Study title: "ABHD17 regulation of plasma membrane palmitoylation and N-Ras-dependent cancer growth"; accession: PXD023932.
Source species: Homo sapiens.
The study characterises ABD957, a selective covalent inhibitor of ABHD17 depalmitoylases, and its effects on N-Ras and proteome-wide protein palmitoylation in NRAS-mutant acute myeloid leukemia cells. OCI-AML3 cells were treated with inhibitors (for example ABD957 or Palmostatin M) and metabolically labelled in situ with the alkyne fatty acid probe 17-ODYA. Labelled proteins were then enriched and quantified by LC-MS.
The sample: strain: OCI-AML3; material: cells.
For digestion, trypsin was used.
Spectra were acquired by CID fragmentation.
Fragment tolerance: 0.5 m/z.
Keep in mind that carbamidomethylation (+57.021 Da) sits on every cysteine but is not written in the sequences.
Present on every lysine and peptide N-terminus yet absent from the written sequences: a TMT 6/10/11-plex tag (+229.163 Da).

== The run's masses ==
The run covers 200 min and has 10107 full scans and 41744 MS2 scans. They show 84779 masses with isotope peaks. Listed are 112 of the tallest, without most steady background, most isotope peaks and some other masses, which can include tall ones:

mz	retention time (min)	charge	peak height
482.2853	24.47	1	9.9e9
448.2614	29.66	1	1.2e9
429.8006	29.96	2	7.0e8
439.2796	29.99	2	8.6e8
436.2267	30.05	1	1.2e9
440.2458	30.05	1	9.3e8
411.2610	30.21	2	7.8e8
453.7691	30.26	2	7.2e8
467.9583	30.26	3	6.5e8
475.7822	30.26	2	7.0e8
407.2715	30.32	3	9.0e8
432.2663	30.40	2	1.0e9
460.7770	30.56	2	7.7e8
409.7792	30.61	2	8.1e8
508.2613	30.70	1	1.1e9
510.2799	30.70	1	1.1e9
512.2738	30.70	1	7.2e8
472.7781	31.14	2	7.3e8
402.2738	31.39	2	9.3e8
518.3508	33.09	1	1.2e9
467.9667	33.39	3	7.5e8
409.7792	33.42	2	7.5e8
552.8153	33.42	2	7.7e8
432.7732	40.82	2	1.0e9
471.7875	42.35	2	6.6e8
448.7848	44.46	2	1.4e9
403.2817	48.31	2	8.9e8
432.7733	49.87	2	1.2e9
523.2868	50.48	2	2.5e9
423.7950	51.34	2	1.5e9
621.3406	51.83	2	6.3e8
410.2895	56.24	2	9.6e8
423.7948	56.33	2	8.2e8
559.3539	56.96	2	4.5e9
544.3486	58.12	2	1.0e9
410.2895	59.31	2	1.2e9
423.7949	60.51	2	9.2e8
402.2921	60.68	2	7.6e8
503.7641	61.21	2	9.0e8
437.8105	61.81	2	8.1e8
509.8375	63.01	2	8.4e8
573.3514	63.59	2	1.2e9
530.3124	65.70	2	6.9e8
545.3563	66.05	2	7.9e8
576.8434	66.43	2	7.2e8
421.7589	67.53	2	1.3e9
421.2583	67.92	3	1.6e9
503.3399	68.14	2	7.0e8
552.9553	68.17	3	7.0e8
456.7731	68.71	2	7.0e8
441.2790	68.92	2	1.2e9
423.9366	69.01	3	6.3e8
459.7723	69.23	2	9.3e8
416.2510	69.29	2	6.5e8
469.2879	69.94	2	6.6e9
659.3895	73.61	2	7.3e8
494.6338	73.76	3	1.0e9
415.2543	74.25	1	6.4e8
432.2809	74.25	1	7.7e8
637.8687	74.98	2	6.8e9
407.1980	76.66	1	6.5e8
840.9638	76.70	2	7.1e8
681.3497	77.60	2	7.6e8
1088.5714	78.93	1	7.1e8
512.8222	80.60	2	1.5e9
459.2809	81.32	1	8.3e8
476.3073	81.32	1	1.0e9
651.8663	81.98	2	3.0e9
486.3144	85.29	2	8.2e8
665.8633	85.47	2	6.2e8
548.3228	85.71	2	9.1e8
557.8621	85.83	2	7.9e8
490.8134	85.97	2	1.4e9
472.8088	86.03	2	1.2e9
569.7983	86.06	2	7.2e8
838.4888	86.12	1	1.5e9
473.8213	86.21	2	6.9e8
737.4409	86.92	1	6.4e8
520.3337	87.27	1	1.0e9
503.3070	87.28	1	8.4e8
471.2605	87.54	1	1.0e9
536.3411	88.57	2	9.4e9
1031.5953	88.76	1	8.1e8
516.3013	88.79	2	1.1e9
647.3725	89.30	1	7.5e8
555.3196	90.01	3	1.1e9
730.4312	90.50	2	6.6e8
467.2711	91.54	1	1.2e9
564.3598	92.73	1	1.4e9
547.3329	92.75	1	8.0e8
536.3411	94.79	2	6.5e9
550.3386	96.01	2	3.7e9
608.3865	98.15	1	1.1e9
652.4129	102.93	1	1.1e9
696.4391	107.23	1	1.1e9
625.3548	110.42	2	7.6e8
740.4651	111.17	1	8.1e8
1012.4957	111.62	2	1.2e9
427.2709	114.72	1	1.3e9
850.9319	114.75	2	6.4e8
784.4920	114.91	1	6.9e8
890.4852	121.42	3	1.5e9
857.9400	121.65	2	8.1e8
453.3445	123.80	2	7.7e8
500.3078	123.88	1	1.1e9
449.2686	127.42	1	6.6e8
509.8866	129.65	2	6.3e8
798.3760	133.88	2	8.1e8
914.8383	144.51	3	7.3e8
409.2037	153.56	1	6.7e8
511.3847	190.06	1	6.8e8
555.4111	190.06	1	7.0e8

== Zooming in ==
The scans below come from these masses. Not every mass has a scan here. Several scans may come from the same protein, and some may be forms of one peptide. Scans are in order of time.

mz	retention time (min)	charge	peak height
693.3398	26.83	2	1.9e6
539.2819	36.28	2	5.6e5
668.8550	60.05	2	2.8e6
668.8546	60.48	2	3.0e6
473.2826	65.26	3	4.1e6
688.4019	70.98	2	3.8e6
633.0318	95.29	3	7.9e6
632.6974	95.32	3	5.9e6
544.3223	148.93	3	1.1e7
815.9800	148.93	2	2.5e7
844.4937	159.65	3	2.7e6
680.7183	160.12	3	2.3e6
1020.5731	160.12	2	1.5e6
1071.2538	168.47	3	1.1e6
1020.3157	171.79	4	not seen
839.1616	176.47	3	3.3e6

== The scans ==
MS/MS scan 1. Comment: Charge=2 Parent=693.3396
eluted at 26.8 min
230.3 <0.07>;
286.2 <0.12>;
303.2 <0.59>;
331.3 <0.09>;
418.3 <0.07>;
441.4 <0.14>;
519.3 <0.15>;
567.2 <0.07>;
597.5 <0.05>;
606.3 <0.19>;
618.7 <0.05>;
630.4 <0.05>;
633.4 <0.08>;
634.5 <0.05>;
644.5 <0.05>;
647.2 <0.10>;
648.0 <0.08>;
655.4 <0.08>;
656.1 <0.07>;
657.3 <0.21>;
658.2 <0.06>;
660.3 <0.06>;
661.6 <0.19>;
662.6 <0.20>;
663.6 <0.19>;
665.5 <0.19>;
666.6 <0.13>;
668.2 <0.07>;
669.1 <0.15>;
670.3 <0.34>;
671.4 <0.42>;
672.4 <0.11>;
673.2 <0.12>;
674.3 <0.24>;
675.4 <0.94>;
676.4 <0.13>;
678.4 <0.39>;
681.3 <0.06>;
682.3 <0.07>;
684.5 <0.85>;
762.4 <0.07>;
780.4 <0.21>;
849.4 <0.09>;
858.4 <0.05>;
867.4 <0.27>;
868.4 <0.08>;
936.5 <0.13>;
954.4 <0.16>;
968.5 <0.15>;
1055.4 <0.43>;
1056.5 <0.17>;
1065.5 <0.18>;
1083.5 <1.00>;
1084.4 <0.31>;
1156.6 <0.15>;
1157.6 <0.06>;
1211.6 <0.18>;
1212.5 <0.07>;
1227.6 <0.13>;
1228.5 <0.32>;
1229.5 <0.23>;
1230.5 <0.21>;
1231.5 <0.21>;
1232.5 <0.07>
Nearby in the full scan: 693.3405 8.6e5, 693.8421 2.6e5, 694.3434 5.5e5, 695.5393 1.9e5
Peptide call: TSTSSSSSEQR (confident, 99%)
From: Protein sprouty homolog 2 (SPRY2, O43597)
Peak annotations: 286.2 [y2-NH3]; 303.2 [a1 or y2]; 331.3 [b1]; 418.3 [b2]; 519.3 [b3 or y4]; 606.3 [y5 or b4]; 675.4 [b5-H2O]; 676.4 [b5-H2O isotope]; 684.5 [p-H2O²⁺]; 780.4 [y7 or b6]; 849.4 [b7-H2O]; 867.4 [y8 or b7]; 936.5 [b8-H2O]; 954.4 [b8]; 968.5 [y9]; 1055.4 [y10]; 1056.5 [y10 isotope]; 1065.5 [b9-H2O]; 1083.5 [b9]; 1084.4 [b9 isotope]; 1211.6 [b10]; 1212.5 [b10 isotope]

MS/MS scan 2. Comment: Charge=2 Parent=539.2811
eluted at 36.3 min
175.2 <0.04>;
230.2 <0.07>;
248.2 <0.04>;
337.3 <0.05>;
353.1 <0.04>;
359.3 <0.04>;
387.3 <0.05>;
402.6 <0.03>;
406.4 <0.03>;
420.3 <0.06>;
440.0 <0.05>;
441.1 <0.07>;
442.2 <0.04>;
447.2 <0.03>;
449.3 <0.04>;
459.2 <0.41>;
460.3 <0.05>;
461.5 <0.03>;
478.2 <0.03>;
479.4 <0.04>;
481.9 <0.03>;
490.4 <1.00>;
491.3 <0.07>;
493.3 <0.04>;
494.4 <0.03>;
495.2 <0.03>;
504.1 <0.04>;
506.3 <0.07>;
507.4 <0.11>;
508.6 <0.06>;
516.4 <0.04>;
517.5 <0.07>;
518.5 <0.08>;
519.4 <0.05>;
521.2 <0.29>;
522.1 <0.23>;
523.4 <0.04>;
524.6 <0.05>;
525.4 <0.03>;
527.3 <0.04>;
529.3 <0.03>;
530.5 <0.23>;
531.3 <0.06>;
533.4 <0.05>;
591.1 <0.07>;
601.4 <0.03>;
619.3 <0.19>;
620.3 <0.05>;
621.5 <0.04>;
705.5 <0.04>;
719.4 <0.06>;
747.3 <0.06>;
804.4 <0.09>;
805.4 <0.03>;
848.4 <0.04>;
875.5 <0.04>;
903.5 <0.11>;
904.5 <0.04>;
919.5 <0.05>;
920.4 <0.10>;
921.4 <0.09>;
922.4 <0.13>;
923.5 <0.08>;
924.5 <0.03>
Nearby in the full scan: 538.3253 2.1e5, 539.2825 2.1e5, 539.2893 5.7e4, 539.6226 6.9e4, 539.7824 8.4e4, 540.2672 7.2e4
Peptide call: EMEQGVR (fairly confident, 95%)
From: Apolipoprotein B receptor (APOBR, Q0VD83)
Peak annotations: 175.2 [y1]; 359.3 [b1]; 459.2 [y4]; 460.3 [y4 isotope]; 490.4 [b2]; 491.3 [b2 isotope]; 530.5 [p-H2O²⁺]; 601.4 [b3-H2O]; 619.3 [b3]; 620.3 [b3 isotope]; 747.3 [b4]; 804.4 [b5]; 805.4 [b5 isotope]; 903.5 [b6]; 904.5 [b6 isotope]

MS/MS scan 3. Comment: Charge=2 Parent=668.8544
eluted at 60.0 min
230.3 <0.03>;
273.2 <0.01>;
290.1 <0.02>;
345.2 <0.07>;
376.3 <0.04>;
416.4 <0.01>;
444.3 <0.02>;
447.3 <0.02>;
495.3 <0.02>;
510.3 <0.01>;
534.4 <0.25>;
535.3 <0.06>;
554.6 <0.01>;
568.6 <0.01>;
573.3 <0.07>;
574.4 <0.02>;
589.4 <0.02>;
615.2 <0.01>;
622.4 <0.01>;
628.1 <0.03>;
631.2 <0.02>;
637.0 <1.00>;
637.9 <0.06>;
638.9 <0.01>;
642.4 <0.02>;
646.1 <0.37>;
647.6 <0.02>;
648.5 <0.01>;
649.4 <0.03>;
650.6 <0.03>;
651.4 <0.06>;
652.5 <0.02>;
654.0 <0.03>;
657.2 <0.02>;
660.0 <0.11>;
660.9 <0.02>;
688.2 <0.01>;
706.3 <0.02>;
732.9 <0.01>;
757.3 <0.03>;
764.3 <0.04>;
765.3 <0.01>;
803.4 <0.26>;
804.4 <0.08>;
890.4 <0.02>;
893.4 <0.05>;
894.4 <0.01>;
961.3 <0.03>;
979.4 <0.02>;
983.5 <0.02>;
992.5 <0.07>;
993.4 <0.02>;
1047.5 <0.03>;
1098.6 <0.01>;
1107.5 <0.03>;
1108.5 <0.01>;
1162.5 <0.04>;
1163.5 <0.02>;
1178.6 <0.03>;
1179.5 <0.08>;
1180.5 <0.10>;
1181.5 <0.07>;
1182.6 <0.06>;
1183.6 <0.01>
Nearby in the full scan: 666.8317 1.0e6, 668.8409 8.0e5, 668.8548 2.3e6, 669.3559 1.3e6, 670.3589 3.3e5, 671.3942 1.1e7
Peptide call: DVES(fo)DSAK (fairly confident, 90%)
From: Protein disulfide-isomerase (P4HB, P07237)
Peak annotations: 345.2 [b1]; 376.3 [y1]; 444.3 [b2]; 534.4 [y3]; 535.3 [y3 isotope]; 573.3 [b3]; 574.4 [b3 isotope]; 649.4 [y4]; 660.0 [p-H2O²⁺]; 764.3 [y5]; 765.3 [y5 isotope]; 803.4 [b5]; 804.4 [b5 isotope]; 890.4 [b6]; 893.4 [y6]; 894.4 [y6 isotope]; 961.3 [b7]; 992.5 [y7]; 993.4 [y7 isotope]

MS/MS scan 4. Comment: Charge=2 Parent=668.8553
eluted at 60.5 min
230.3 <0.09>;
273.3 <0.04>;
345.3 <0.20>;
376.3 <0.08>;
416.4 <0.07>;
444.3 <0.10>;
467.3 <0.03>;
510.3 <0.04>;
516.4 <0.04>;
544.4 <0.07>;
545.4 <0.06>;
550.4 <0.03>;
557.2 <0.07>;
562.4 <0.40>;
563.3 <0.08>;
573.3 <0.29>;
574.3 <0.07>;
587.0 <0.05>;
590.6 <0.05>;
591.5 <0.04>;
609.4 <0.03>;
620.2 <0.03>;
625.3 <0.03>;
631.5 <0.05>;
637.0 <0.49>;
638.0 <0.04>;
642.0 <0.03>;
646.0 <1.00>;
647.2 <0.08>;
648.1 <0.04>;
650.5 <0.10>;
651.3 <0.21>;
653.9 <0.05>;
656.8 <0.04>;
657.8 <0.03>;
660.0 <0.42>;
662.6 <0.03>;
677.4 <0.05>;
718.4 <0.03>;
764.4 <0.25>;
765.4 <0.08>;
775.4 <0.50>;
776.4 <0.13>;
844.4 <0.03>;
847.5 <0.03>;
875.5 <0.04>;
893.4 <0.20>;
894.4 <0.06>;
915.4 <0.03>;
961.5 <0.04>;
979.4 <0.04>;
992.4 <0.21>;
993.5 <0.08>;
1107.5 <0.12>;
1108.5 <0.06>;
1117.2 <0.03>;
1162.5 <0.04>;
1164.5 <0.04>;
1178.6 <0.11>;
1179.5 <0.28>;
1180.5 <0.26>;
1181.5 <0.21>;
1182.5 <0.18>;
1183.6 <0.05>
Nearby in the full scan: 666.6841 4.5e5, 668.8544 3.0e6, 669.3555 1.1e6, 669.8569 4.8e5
The same precursor as scan 3 and at about the same time. A modification may sit on another residue here, which would move the fragments between the two sites. Shared peaks include scan 3's b1, b2, b3, b7, y1, y5, y6 and y7.
Peptide call: DVESDS(fo)AK (fairly confident, 85%)
From: Protein disulfide-isomerase (P4HB, P07237)
Peak annotations: 345.3 [b1]; 376.3 [y1]; 416.4 [a2]; 444.3 [b2]; 544.4 [y3-H2O]; 562.4 [y3]; 563.3 [y3 isotope]; 573.3 [b3]; 574.3 [b3 isotope]; 660.0 [p-H2O²⁺]; 677.4 [y4]; 764.4 [y5]; 765.4 [y5 isotope]; 775.4 [b5]; 776.4 [b5 isotope]; 875.5 [y6-H2O]; 893.4 [y6]; 894.4 [y6 isotope]; 961.5 [b7]; 992.4 [y7]; 993.5 [y7 isotope]

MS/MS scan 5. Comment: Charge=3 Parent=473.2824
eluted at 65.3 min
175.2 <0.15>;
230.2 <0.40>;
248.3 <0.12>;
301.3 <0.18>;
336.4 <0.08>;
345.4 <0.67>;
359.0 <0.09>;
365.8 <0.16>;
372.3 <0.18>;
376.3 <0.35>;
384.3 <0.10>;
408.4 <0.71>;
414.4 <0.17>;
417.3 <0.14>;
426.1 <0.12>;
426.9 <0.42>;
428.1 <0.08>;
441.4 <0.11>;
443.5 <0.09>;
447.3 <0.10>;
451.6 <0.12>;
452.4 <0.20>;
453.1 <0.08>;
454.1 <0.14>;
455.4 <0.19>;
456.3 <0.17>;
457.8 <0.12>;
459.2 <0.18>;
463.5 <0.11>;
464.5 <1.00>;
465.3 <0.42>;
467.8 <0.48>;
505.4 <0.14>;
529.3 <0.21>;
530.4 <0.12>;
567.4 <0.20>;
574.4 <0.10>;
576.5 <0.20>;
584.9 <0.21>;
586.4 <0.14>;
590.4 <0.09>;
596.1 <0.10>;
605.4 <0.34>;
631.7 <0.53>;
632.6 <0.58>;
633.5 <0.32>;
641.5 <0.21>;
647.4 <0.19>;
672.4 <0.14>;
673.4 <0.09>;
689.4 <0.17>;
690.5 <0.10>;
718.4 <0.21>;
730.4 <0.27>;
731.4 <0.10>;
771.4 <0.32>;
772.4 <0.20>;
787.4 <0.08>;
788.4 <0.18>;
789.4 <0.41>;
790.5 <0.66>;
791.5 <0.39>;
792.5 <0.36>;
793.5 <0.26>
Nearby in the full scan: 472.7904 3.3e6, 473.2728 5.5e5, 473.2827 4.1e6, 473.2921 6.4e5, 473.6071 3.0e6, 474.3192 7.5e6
Peptide call: DSGIITPEK (leaning, 65%); or AICIPEGAK isolated at M+1 (doubtful, 15%)
Different peptides fit this precursor.
From: Isoform 2 of Zinc finger homeobox protein 4 (ZFHX4, Q86UP3-2), if the peptide is right
Peak annotations, assuming the first: 345.4 [b1]; 376.3 [y1]; 505.4 [y2]

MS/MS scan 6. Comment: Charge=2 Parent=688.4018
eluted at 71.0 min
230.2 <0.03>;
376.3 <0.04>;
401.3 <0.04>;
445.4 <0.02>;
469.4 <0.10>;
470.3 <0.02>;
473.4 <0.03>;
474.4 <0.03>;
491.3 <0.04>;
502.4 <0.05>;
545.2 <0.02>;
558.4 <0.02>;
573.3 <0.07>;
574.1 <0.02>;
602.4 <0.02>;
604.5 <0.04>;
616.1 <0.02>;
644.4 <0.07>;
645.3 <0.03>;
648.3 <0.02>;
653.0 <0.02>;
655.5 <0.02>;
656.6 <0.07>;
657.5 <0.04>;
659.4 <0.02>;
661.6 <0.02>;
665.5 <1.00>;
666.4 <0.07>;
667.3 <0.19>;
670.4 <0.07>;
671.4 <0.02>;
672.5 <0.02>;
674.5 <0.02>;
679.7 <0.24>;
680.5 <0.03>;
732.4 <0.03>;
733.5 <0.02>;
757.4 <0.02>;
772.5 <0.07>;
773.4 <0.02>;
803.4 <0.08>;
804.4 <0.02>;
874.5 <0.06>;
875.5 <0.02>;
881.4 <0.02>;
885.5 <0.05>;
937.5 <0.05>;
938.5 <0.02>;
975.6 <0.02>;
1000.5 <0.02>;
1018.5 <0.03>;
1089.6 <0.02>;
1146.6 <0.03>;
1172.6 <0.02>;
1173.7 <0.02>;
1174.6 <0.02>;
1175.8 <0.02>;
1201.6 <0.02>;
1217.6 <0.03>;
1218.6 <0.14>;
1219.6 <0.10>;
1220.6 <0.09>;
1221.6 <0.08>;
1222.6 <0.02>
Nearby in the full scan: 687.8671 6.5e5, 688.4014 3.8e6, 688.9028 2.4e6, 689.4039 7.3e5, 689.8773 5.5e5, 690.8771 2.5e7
Peptide call: GNTAAQLS(fo)K (fairly confident, 90%)
From: Leukocyte elastase inhibitor (SERPINB1, P30740)
Peak annotations: 376.3 [y1]; 401.3 [b2]; 473.4 [y2-H2O]; 491.3 [y2]; 573.3 [b4]; 574.1 [b4 isotope]; 604.5 [y3]; 644.4 [b5]; 645.3 [b5 isotope]; 679.7 [p-H2O²⁺]; 732.4 [y4]; 733.5 [y4 isotope]; 772.5 [b6]; 773.4 [b6 isotope]; 803.4 [y5]; 804.4 [y5 isotope]; 874.5 [y6]; 875.5 [y6 isotope]; 885.5 [b7]; 975.6 [y7]; 1000.5 [b8]

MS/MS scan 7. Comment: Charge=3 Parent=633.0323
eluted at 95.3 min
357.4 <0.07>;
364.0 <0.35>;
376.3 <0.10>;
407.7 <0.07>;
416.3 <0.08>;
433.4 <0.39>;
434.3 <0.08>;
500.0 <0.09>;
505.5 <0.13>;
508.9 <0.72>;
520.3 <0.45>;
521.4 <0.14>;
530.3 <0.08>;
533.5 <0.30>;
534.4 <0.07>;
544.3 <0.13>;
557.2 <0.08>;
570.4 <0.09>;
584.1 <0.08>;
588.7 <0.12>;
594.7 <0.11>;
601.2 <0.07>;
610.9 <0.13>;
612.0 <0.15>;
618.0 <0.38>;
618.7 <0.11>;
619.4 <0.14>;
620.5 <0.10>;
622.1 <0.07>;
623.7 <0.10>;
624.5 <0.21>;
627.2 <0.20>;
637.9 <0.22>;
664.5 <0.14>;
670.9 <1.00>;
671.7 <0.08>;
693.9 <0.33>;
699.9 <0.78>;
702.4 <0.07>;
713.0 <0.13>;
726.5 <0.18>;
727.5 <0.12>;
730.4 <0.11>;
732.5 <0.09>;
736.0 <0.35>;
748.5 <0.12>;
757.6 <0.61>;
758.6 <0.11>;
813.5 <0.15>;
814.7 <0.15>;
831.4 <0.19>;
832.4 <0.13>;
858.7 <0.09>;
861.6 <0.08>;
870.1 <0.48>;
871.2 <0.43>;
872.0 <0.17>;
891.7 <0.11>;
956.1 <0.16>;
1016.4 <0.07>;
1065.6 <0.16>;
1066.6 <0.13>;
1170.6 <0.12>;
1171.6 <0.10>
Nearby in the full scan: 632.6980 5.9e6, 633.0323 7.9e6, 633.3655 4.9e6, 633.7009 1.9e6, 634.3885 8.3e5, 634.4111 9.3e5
Peptide call: GEQWTPIEPKPR isolated at M+1 (confident, 99%)
From: Cytochrome b-245 light chain (CYBA, P13498)
Peak annotations: 364.0 [y4²⁺]; 416.3 [b2 or b5²⁺]; 533.5 [y7²⁺]; 544.3 [b3]; 584.1 [y8²⁺]; 702.4 [a4]; 726.5 [y4]; 730.4 [b4]; 831.4 [b5]; 832.4 [b5 isotope]; 861.6 [b11²⁺]; 1065.6 [y7]; 1066.6 [y7 isotope]; 1170.6 [b8]; 1171.6 [b8 isotope]

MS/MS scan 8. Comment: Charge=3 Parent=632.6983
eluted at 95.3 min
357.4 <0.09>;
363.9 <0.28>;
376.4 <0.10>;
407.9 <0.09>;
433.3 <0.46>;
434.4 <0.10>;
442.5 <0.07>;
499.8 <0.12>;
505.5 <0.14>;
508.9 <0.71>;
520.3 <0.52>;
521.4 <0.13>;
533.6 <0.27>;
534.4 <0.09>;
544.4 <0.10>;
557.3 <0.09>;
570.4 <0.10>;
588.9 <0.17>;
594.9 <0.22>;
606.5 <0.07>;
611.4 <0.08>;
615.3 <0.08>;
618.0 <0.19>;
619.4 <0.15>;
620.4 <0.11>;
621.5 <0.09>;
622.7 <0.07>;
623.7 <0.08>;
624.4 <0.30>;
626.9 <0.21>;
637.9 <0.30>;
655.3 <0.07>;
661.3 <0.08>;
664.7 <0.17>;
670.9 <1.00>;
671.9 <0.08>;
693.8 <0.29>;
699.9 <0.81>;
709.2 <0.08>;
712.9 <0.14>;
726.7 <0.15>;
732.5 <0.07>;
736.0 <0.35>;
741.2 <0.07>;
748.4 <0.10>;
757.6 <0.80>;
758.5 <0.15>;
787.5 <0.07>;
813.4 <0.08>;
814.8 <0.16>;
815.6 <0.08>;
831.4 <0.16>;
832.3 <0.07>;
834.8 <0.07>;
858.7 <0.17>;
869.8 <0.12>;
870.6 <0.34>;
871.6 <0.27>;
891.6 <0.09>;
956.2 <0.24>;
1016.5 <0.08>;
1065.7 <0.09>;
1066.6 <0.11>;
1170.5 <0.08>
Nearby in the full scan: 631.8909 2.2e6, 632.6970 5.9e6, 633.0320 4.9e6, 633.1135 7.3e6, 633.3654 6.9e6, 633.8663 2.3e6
Peptide call: GEQWTPIEPKPR (fairly confident, 85%)
From: Cytochrome b-245 light chain (CYBA, P13498)
Peak annotations: 363.9 [y4²⁺]; 533.6 [y7²⁺]; 544.4 [b3]; 611.4 [y3-H2O]; 626.9 [p-H2O³⁺]; 726.7 [y4]; 741.2 [y10²⁺]; 813.4 [b5-H2O or b10²⁺]; 831.4 [b5]; 832.3 [b5 isotope]; 1065.7 [y7]; 1170.5 [b8]

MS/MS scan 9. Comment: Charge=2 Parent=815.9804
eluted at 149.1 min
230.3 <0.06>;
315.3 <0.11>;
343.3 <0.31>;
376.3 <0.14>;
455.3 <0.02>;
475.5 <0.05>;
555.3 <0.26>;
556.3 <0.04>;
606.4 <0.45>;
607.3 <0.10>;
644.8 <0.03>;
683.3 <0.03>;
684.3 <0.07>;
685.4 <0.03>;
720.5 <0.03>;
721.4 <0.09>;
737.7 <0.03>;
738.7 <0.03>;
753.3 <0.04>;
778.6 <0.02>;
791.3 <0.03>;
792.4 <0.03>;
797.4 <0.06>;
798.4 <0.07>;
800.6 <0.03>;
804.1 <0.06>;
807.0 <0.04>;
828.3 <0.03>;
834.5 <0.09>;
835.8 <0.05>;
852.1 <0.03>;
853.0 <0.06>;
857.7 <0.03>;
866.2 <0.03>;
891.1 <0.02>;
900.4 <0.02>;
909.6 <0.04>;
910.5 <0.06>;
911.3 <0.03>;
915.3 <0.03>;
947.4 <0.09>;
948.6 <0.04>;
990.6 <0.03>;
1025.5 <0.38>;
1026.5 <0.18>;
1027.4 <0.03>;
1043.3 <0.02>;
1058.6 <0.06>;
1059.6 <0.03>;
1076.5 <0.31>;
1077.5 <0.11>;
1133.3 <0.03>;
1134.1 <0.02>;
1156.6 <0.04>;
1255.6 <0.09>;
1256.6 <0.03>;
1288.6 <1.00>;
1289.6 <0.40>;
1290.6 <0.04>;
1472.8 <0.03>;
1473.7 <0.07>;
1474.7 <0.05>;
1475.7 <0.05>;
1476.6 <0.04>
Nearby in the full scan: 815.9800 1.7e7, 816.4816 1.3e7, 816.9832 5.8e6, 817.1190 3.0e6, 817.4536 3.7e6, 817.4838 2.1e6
Peptide call: IPDEIIDMVK (confident, 99%)
From: U6 snRNA-associated Sm-like protein LSm4 (LSM4, Q9Y4Z0)
Peak annotations: 315.3 [a1]; 343.3 [b1]; 376.3 [y1]; 475.5 [y2]; 555.3 [b3]; 556.3 [b3 isotope]; 606.4 [y3]; 607.3 [y3 isotope]; 644.8 [y9²⁺]; 684.3 [b4]; 685.4 [b4 isotope]; 721.4 [y4]; 797.4 [b5]; 807.0 [p-H2O²⁺]; 834.5 [y5]; 910.5 [b6]; 911.3 [b6 isotope]; 947.4 [y6]; 948.6 [y6 isotope]; 1025.5 [b7]; 1026.5 [b7 isotope]; 1058.6 [y7-H2O]; 1076.5 [y7]; 1077.5 [y7 isotope]; 1156.6 [b8]; 1255.6 [b9]; 1256.6 [b9 isotope]; 1288.6 [y9]; 1289.6 [y9 isotope]

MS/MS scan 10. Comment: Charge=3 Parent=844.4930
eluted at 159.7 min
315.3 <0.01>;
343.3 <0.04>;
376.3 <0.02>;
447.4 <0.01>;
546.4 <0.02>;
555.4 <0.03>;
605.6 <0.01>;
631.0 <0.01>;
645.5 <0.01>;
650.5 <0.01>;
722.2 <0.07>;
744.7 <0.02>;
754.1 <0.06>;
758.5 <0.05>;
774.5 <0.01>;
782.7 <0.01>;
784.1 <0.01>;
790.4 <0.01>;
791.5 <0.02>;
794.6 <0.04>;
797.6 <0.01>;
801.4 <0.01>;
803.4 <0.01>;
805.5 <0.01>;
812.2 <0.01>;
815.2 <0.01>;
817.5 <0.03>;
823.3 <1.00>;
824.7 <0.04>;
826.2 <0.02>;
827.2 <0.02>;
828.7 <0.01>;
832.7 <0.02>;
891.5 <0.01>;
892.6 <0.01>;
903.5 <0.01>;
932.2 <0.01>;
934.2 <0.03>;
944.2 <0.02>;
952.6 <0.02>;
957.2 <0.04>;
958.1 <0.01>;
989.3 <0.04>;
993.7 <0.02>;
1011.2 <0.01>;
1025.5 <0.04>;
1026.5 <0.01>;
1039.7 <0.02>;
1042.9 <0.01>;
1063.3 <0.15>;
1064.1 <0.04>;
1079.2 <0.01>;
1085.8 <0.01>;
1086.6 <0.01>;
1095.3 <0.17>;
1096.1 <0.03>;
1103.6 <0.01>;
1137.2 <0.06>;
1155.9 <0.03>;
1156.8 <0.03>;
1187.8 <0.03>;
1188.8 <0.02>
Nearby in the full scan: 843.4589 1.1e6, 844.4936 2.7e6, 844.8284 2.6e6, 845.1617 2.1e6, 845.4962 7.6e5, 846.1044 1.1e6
Relative to scan 9, this peptide measures about 900.51 Da heavier. The peaks in common include scan 9's b1, b3 and b7. Moved by the same mass, divided by the ion's charge: scan 9's y9²⁺ to 1095.3 (y15²⁺ here).
Peptide call: IPDEIIDM(ox)VKEEVVAK (confident, 99%)
From: U6 snRNA-associated Sm-like protein LSm4 (LSM4, Q9Y4Z0)
Peak annotations: 343.3 [b1]; 555.4 [b3]; 754.1 [y9²⁺]; 989.3 [y13²⁺]; 1025.5 [b7]; 1026.5 [b7 isotope]; 1095.3 [y15²⁺]

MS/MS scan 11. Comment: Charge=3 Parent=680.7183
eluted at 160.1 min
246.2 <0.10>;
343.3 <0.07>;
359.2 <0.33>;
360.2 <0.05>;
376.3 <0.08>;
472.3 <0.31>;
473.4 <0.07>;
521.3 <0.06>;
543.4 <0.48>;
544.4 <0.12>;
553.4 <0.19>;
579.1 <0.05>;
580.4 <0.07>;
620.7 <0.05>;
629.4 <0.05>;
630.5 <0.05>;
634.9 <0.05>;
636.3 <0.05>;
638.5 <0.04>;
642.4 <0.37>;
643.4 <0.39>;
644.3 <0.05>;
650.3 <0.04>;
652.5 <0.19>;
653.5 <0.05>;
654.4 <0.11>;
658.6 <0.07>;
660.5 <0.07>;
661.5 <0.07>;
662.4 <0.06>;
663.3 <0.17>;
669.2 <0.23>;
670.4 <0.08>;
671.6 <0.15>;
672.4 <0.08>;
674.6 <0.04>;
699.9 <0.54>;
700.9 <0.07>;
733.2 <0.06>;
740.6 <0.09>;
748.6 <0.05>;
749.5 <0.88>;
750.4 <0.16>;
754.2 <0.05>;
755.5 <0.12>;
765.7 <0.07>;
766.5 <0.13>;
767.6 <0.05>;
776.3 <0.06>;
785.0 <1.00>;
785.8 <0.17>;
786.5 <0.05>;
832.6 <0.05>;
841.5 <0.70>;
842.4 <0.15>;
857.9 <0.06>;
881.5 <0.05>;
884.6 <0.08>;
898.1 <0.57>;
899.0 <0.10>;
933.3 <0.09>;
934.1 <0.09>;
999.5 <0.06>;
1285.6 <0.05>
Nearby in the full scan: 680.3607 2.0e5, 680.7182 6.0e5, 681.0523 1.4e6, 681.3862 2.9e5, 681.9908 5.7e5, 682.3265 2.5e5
Peptide call: LPIVNDCDELVAIIAR (confident, 99%)
From: Inosine-5'-monophosphate dehydrogenase 1 (IMPDH1, P20839)
Peak annotations: 246.2 [y2]; 343.3 [b1]; 359.2 [y3]; 360.2 [y3 isotope]; 472.3 [y4]; 473.4 [y4 isotope]; 543.4 [y5]; 544.4 [y5 isotope]; 553.4 [b3]; 580.4 [y10²⁺]; 642.4 [y6]; 643.4 [b9²⁺]; 652.5 [b4]; 653.5 [b4 isotope]; 699.9 [b10²⁺]; 740.6 [b11-H2O²⁺]; 748.6 [b5-H2O]; 749.5 [b11²⁺]; 755.5 [y7]; 766.5 [b5]; 767.6 [b5 isotope]; 785.0 [b12²⁺]; 832.6 [b13-H2O²⁺]; 841.5 [b13²⁺]; 881.5 [b6]; 884.6 [y8]; 898.1 [b14²⁺]; 933.3 [b15²⁺]; 999.5 [y9]; 1285.6 [b9]

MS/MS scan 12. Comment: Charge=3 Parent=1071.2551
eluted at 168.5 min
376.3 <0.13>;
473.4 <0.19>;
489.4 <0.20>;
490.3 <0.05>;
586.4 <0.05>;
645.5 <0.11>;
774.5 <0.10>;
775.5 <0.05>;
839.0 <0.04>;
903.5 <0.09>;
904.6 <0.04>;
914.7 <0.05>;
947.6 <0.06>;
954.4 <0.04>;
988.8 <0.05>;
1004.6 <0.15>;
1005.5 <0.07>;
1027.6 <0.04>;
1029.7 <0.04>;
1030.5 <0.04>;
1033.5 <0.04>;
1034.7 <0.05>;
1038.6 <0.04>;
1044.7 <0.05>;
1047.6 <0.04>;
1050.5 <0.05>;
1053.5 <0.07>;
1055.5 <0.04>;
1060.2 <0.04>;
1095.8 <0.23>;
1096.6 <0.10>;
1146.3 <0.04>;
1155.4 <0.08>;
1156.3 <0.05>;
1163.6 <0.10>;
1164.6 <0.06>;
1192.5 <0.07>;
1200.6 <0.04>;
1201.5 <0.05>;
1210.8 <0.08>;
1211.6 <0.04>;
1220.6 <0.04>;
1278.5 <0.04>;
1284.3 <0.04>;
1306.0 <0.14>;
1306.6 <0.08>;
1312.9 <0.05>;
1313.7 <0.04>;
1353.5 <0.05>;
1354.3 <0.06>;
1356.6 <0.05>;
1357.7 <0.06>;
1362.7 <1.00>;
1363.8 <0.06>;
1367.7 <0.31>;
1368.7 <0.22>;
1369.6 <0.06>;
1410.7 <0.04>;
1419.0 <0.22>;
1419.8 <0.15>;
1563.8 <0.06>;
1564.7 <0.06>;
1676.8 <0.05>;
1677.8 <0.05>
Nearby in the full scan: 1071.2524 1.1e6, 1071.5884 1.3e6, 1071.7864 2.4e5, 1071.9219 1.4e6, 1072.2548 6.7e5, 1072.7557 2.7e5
Peptide call: IFTDLQSEGFPVIETSTLTEEGVIK (confident, 99%)
From: GTP-binding protein 4 (GTPBP4, Q9BZE4)
Peak annotations: 376.3 [y1]; 489.4 [y2]; 645.5 [y4]; 774.5 [y5]; 775.5 [y5 isotope]; 839.0 [b13²⁺]; 903.5 [y6]; 904.6 [y6 isotope]; 947.6 [b6]; 1004.6 [y7]; 1005.5 [y7 isotope]; 1034.7 [b7]; 1095.8 [b18-H2O²⁺]; 1155.4 [b19²⁺]; 1163.6 [b8]; 1164.6 [b8 isotope]; 1220.6 [b9]; 1284.3 [b21²⁺]; 1367.7 [b10]; 1368.7 [b10 isotope]; 1419.0 [b24²⁺]; 1563.8 [b12]; 1564.7 [b12 isotope]; 1676.8 [b13]; 1677.8 [b13 isotope]

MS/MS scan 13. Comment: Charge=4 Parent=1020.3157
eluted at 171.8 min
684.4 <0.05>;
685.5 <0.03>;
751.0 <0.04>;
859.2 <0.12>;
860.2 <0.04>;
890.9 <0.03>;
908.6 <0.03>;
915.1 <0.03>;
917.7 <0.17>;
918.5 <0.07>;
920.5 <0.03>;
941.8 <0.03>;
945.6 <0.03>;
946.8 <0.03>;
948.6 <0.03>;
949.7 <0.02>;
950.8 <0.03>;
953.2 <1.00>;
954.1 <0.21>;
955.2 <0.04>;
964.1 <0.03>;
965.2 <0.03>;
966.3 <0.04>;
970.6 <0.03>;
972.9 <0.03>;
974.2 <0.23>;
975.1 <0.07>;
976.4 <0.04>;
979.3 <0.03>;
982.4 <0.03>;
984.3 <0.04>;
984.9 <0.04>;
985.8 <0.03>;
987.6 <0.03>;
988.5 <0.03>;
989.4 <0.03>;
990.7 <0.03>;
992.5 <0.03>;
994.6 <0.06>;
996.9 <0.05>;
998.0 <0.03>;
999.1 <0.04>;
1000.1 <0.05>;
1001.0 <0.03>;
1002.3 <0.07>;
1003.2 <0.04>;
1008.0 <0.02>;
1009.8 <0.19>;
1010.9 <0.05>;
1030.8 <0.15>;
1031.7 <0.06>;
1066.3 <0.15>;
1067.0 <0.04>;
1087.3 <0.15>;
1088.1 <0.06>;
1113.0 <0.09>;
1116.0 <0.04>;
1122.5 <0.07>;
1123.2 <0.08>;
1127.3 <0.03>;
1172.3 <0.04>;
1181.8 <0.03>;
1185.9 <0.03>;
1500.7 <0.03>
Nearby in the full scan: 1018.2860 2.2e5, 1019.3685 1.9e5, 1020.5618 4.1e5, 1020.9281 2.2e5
Peptide call: VLELPYQGEELSM(ox)VILLPDDIEDESTGLKK isolated at M+1 (fairly confident, 90%)
From: Leukocyte elastase inhibitor (SERPINB1, P30740)
Peak annotations: 684.4 [b4]; 685.5 [b4 isotope]; 917.7 [b14²⁺]; 953.2 [y13²⁺]; 974.2 [b15²⁺]; 1009.8 [y14²⁺]; 1030.8 [b16²⁺]; 1066.3 [y15²⁺]; 1087.3 [b17²⁺]; 1172.3 [y17²⁺]; 1500.7 [b11]

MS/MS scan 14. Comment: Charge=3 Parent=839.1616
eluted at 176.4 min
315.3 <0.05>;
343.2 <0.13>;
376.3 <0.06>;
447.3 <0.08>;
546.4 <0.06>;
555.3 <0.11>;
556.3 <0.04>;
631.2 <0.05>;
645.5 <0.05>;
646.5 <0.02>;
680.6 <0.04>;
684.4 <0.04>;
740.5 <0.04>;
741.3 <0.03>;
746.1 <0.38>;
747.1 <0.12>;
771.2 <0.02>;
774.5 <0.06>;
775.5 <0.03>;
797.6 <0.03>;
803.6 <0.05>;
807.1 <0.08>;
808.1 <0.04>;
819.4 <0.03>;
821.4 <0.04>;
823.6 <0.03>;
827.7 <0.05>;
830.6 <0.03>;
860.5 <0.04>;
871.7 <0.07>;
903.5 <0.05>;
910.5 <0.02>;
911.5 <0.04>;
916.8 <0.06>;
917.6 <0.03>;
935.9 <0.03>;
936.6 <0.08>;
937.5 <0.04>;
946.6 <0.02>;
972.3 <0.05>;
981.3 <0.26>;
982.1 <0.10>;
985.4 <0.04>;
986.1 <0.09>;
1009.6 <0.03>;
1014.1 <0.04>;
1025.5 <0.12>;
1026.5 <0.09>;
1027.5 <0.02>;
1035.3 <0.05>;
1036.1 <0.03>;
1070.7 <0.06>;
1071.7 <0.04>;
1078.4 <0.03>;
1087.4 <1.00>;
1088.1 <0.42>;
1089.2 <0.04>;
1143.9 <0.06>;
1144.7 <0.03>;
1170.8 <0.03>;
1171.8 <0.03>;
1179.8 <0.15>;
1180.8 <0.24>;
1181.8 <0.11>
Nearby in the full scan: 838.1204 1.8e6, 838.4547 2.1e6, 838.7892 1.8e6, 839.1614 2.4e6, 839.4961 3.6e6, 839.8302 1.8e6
Relative to scan 10, this peptide measures about 15.99 Da lighter. Shared peaks include scan 10's b1, b3 and b7. Shifted by that mass, divided by the ion's charge: scan 10's y9²⁺ to 746.1, y13²⁺ to 981.3, y15²⁺ to 1087.4.
Peptide call: IPDEIIDMVKEEVVAK (confident, 99%)
From: U6 snRNA-associated Sm-like protein LSm4 (LSM4, Q9Y4Z0)
Peak annotations: 315.3 [a1]; 343.2 [b1]; 376.3 [y1]; 447.3 [y2]; 546.4 [y3]; 555.3 [b3]; 556.3 [b3 isotope]; 645.5 [y4]; 646.5 [y4 isotope]; 680.6 [y8²⁺]; 684.4 [b4]; 746.1 [y9²⁺]; 774.5 [y5]; 775.5 [y5 isotope]; 797.6 [b5]; 803.6 [y10²⁺]; 807.1 [b10²⁺]; 903.5 [y6]; 910.5 [b6]; 981.3 [y13²⁺]; 1025.5 [b7]; 1026.5 [b7 isotope]; 1035.3 [b14²⁺]; 1070.7 [b15²⁺]; 1087.4 [y15²⁺]

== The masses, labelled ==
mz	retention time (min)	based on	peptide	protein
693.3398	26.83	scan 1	TSTSSSSSEQR	SPRY2
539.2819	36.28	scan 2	EMEQGVR	APOBR
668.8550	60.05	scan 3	DVES(fo)DSAK	P4HB
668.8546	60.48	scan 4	DVESDS(fo)AK	P4HB
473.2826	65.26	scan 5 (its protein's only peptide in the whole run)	DSGIITPEK (uncertain)	ZFHX4, if the peptide is right (rests on one peptide)
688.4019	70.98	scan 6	GNTAAQLS(fo)K	SERPINB1
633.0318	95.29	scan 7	GEQWTPIEPKPR isolated at M+1	CYBA
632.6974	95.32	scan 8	GEQWTPIEPKPR	CYBA
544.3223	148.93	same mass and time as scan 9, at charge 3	IPDEIIDMVK	LSM4
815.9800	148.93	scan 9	IPDEIIDMVK	LSM4
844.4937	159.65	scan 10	IPDEIIDM(ox)VKEEVVAK	LSM4
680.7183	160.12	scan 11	LPIVNDCDELVAIIAR	IMPDH1
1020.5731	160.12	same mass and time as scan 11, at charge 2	LPIVNDCDELVAIIAR	IMPDH1
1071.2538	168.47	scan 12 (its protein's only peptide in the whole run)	IFTDLQSEGFPVIETSTLTEEGVIK	GTPBP4 (rests on one peptide)
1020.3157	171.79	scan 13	VLELPYQGEELSM(ox)VILLPDDIEDESTGLKK isolated at M+1	SERPINB1
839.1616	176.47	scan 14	IPDEIIDMVKEEVVAK	LSM4

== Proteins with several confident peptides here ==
- Scans 6 and 13: 2 peptides of Leukocyte elastase inhibitor (SERPINB1, P30740). These scans cover residues 48-56 and 216-245 of its 379 residues.
- Scans 9, 10 and 14: 2 peptides of U6 snRNA-associated Sm-like protein LSm4 (LSM4, Q9Y4Z0). These scans cover residues 71-86 of its 139 residues.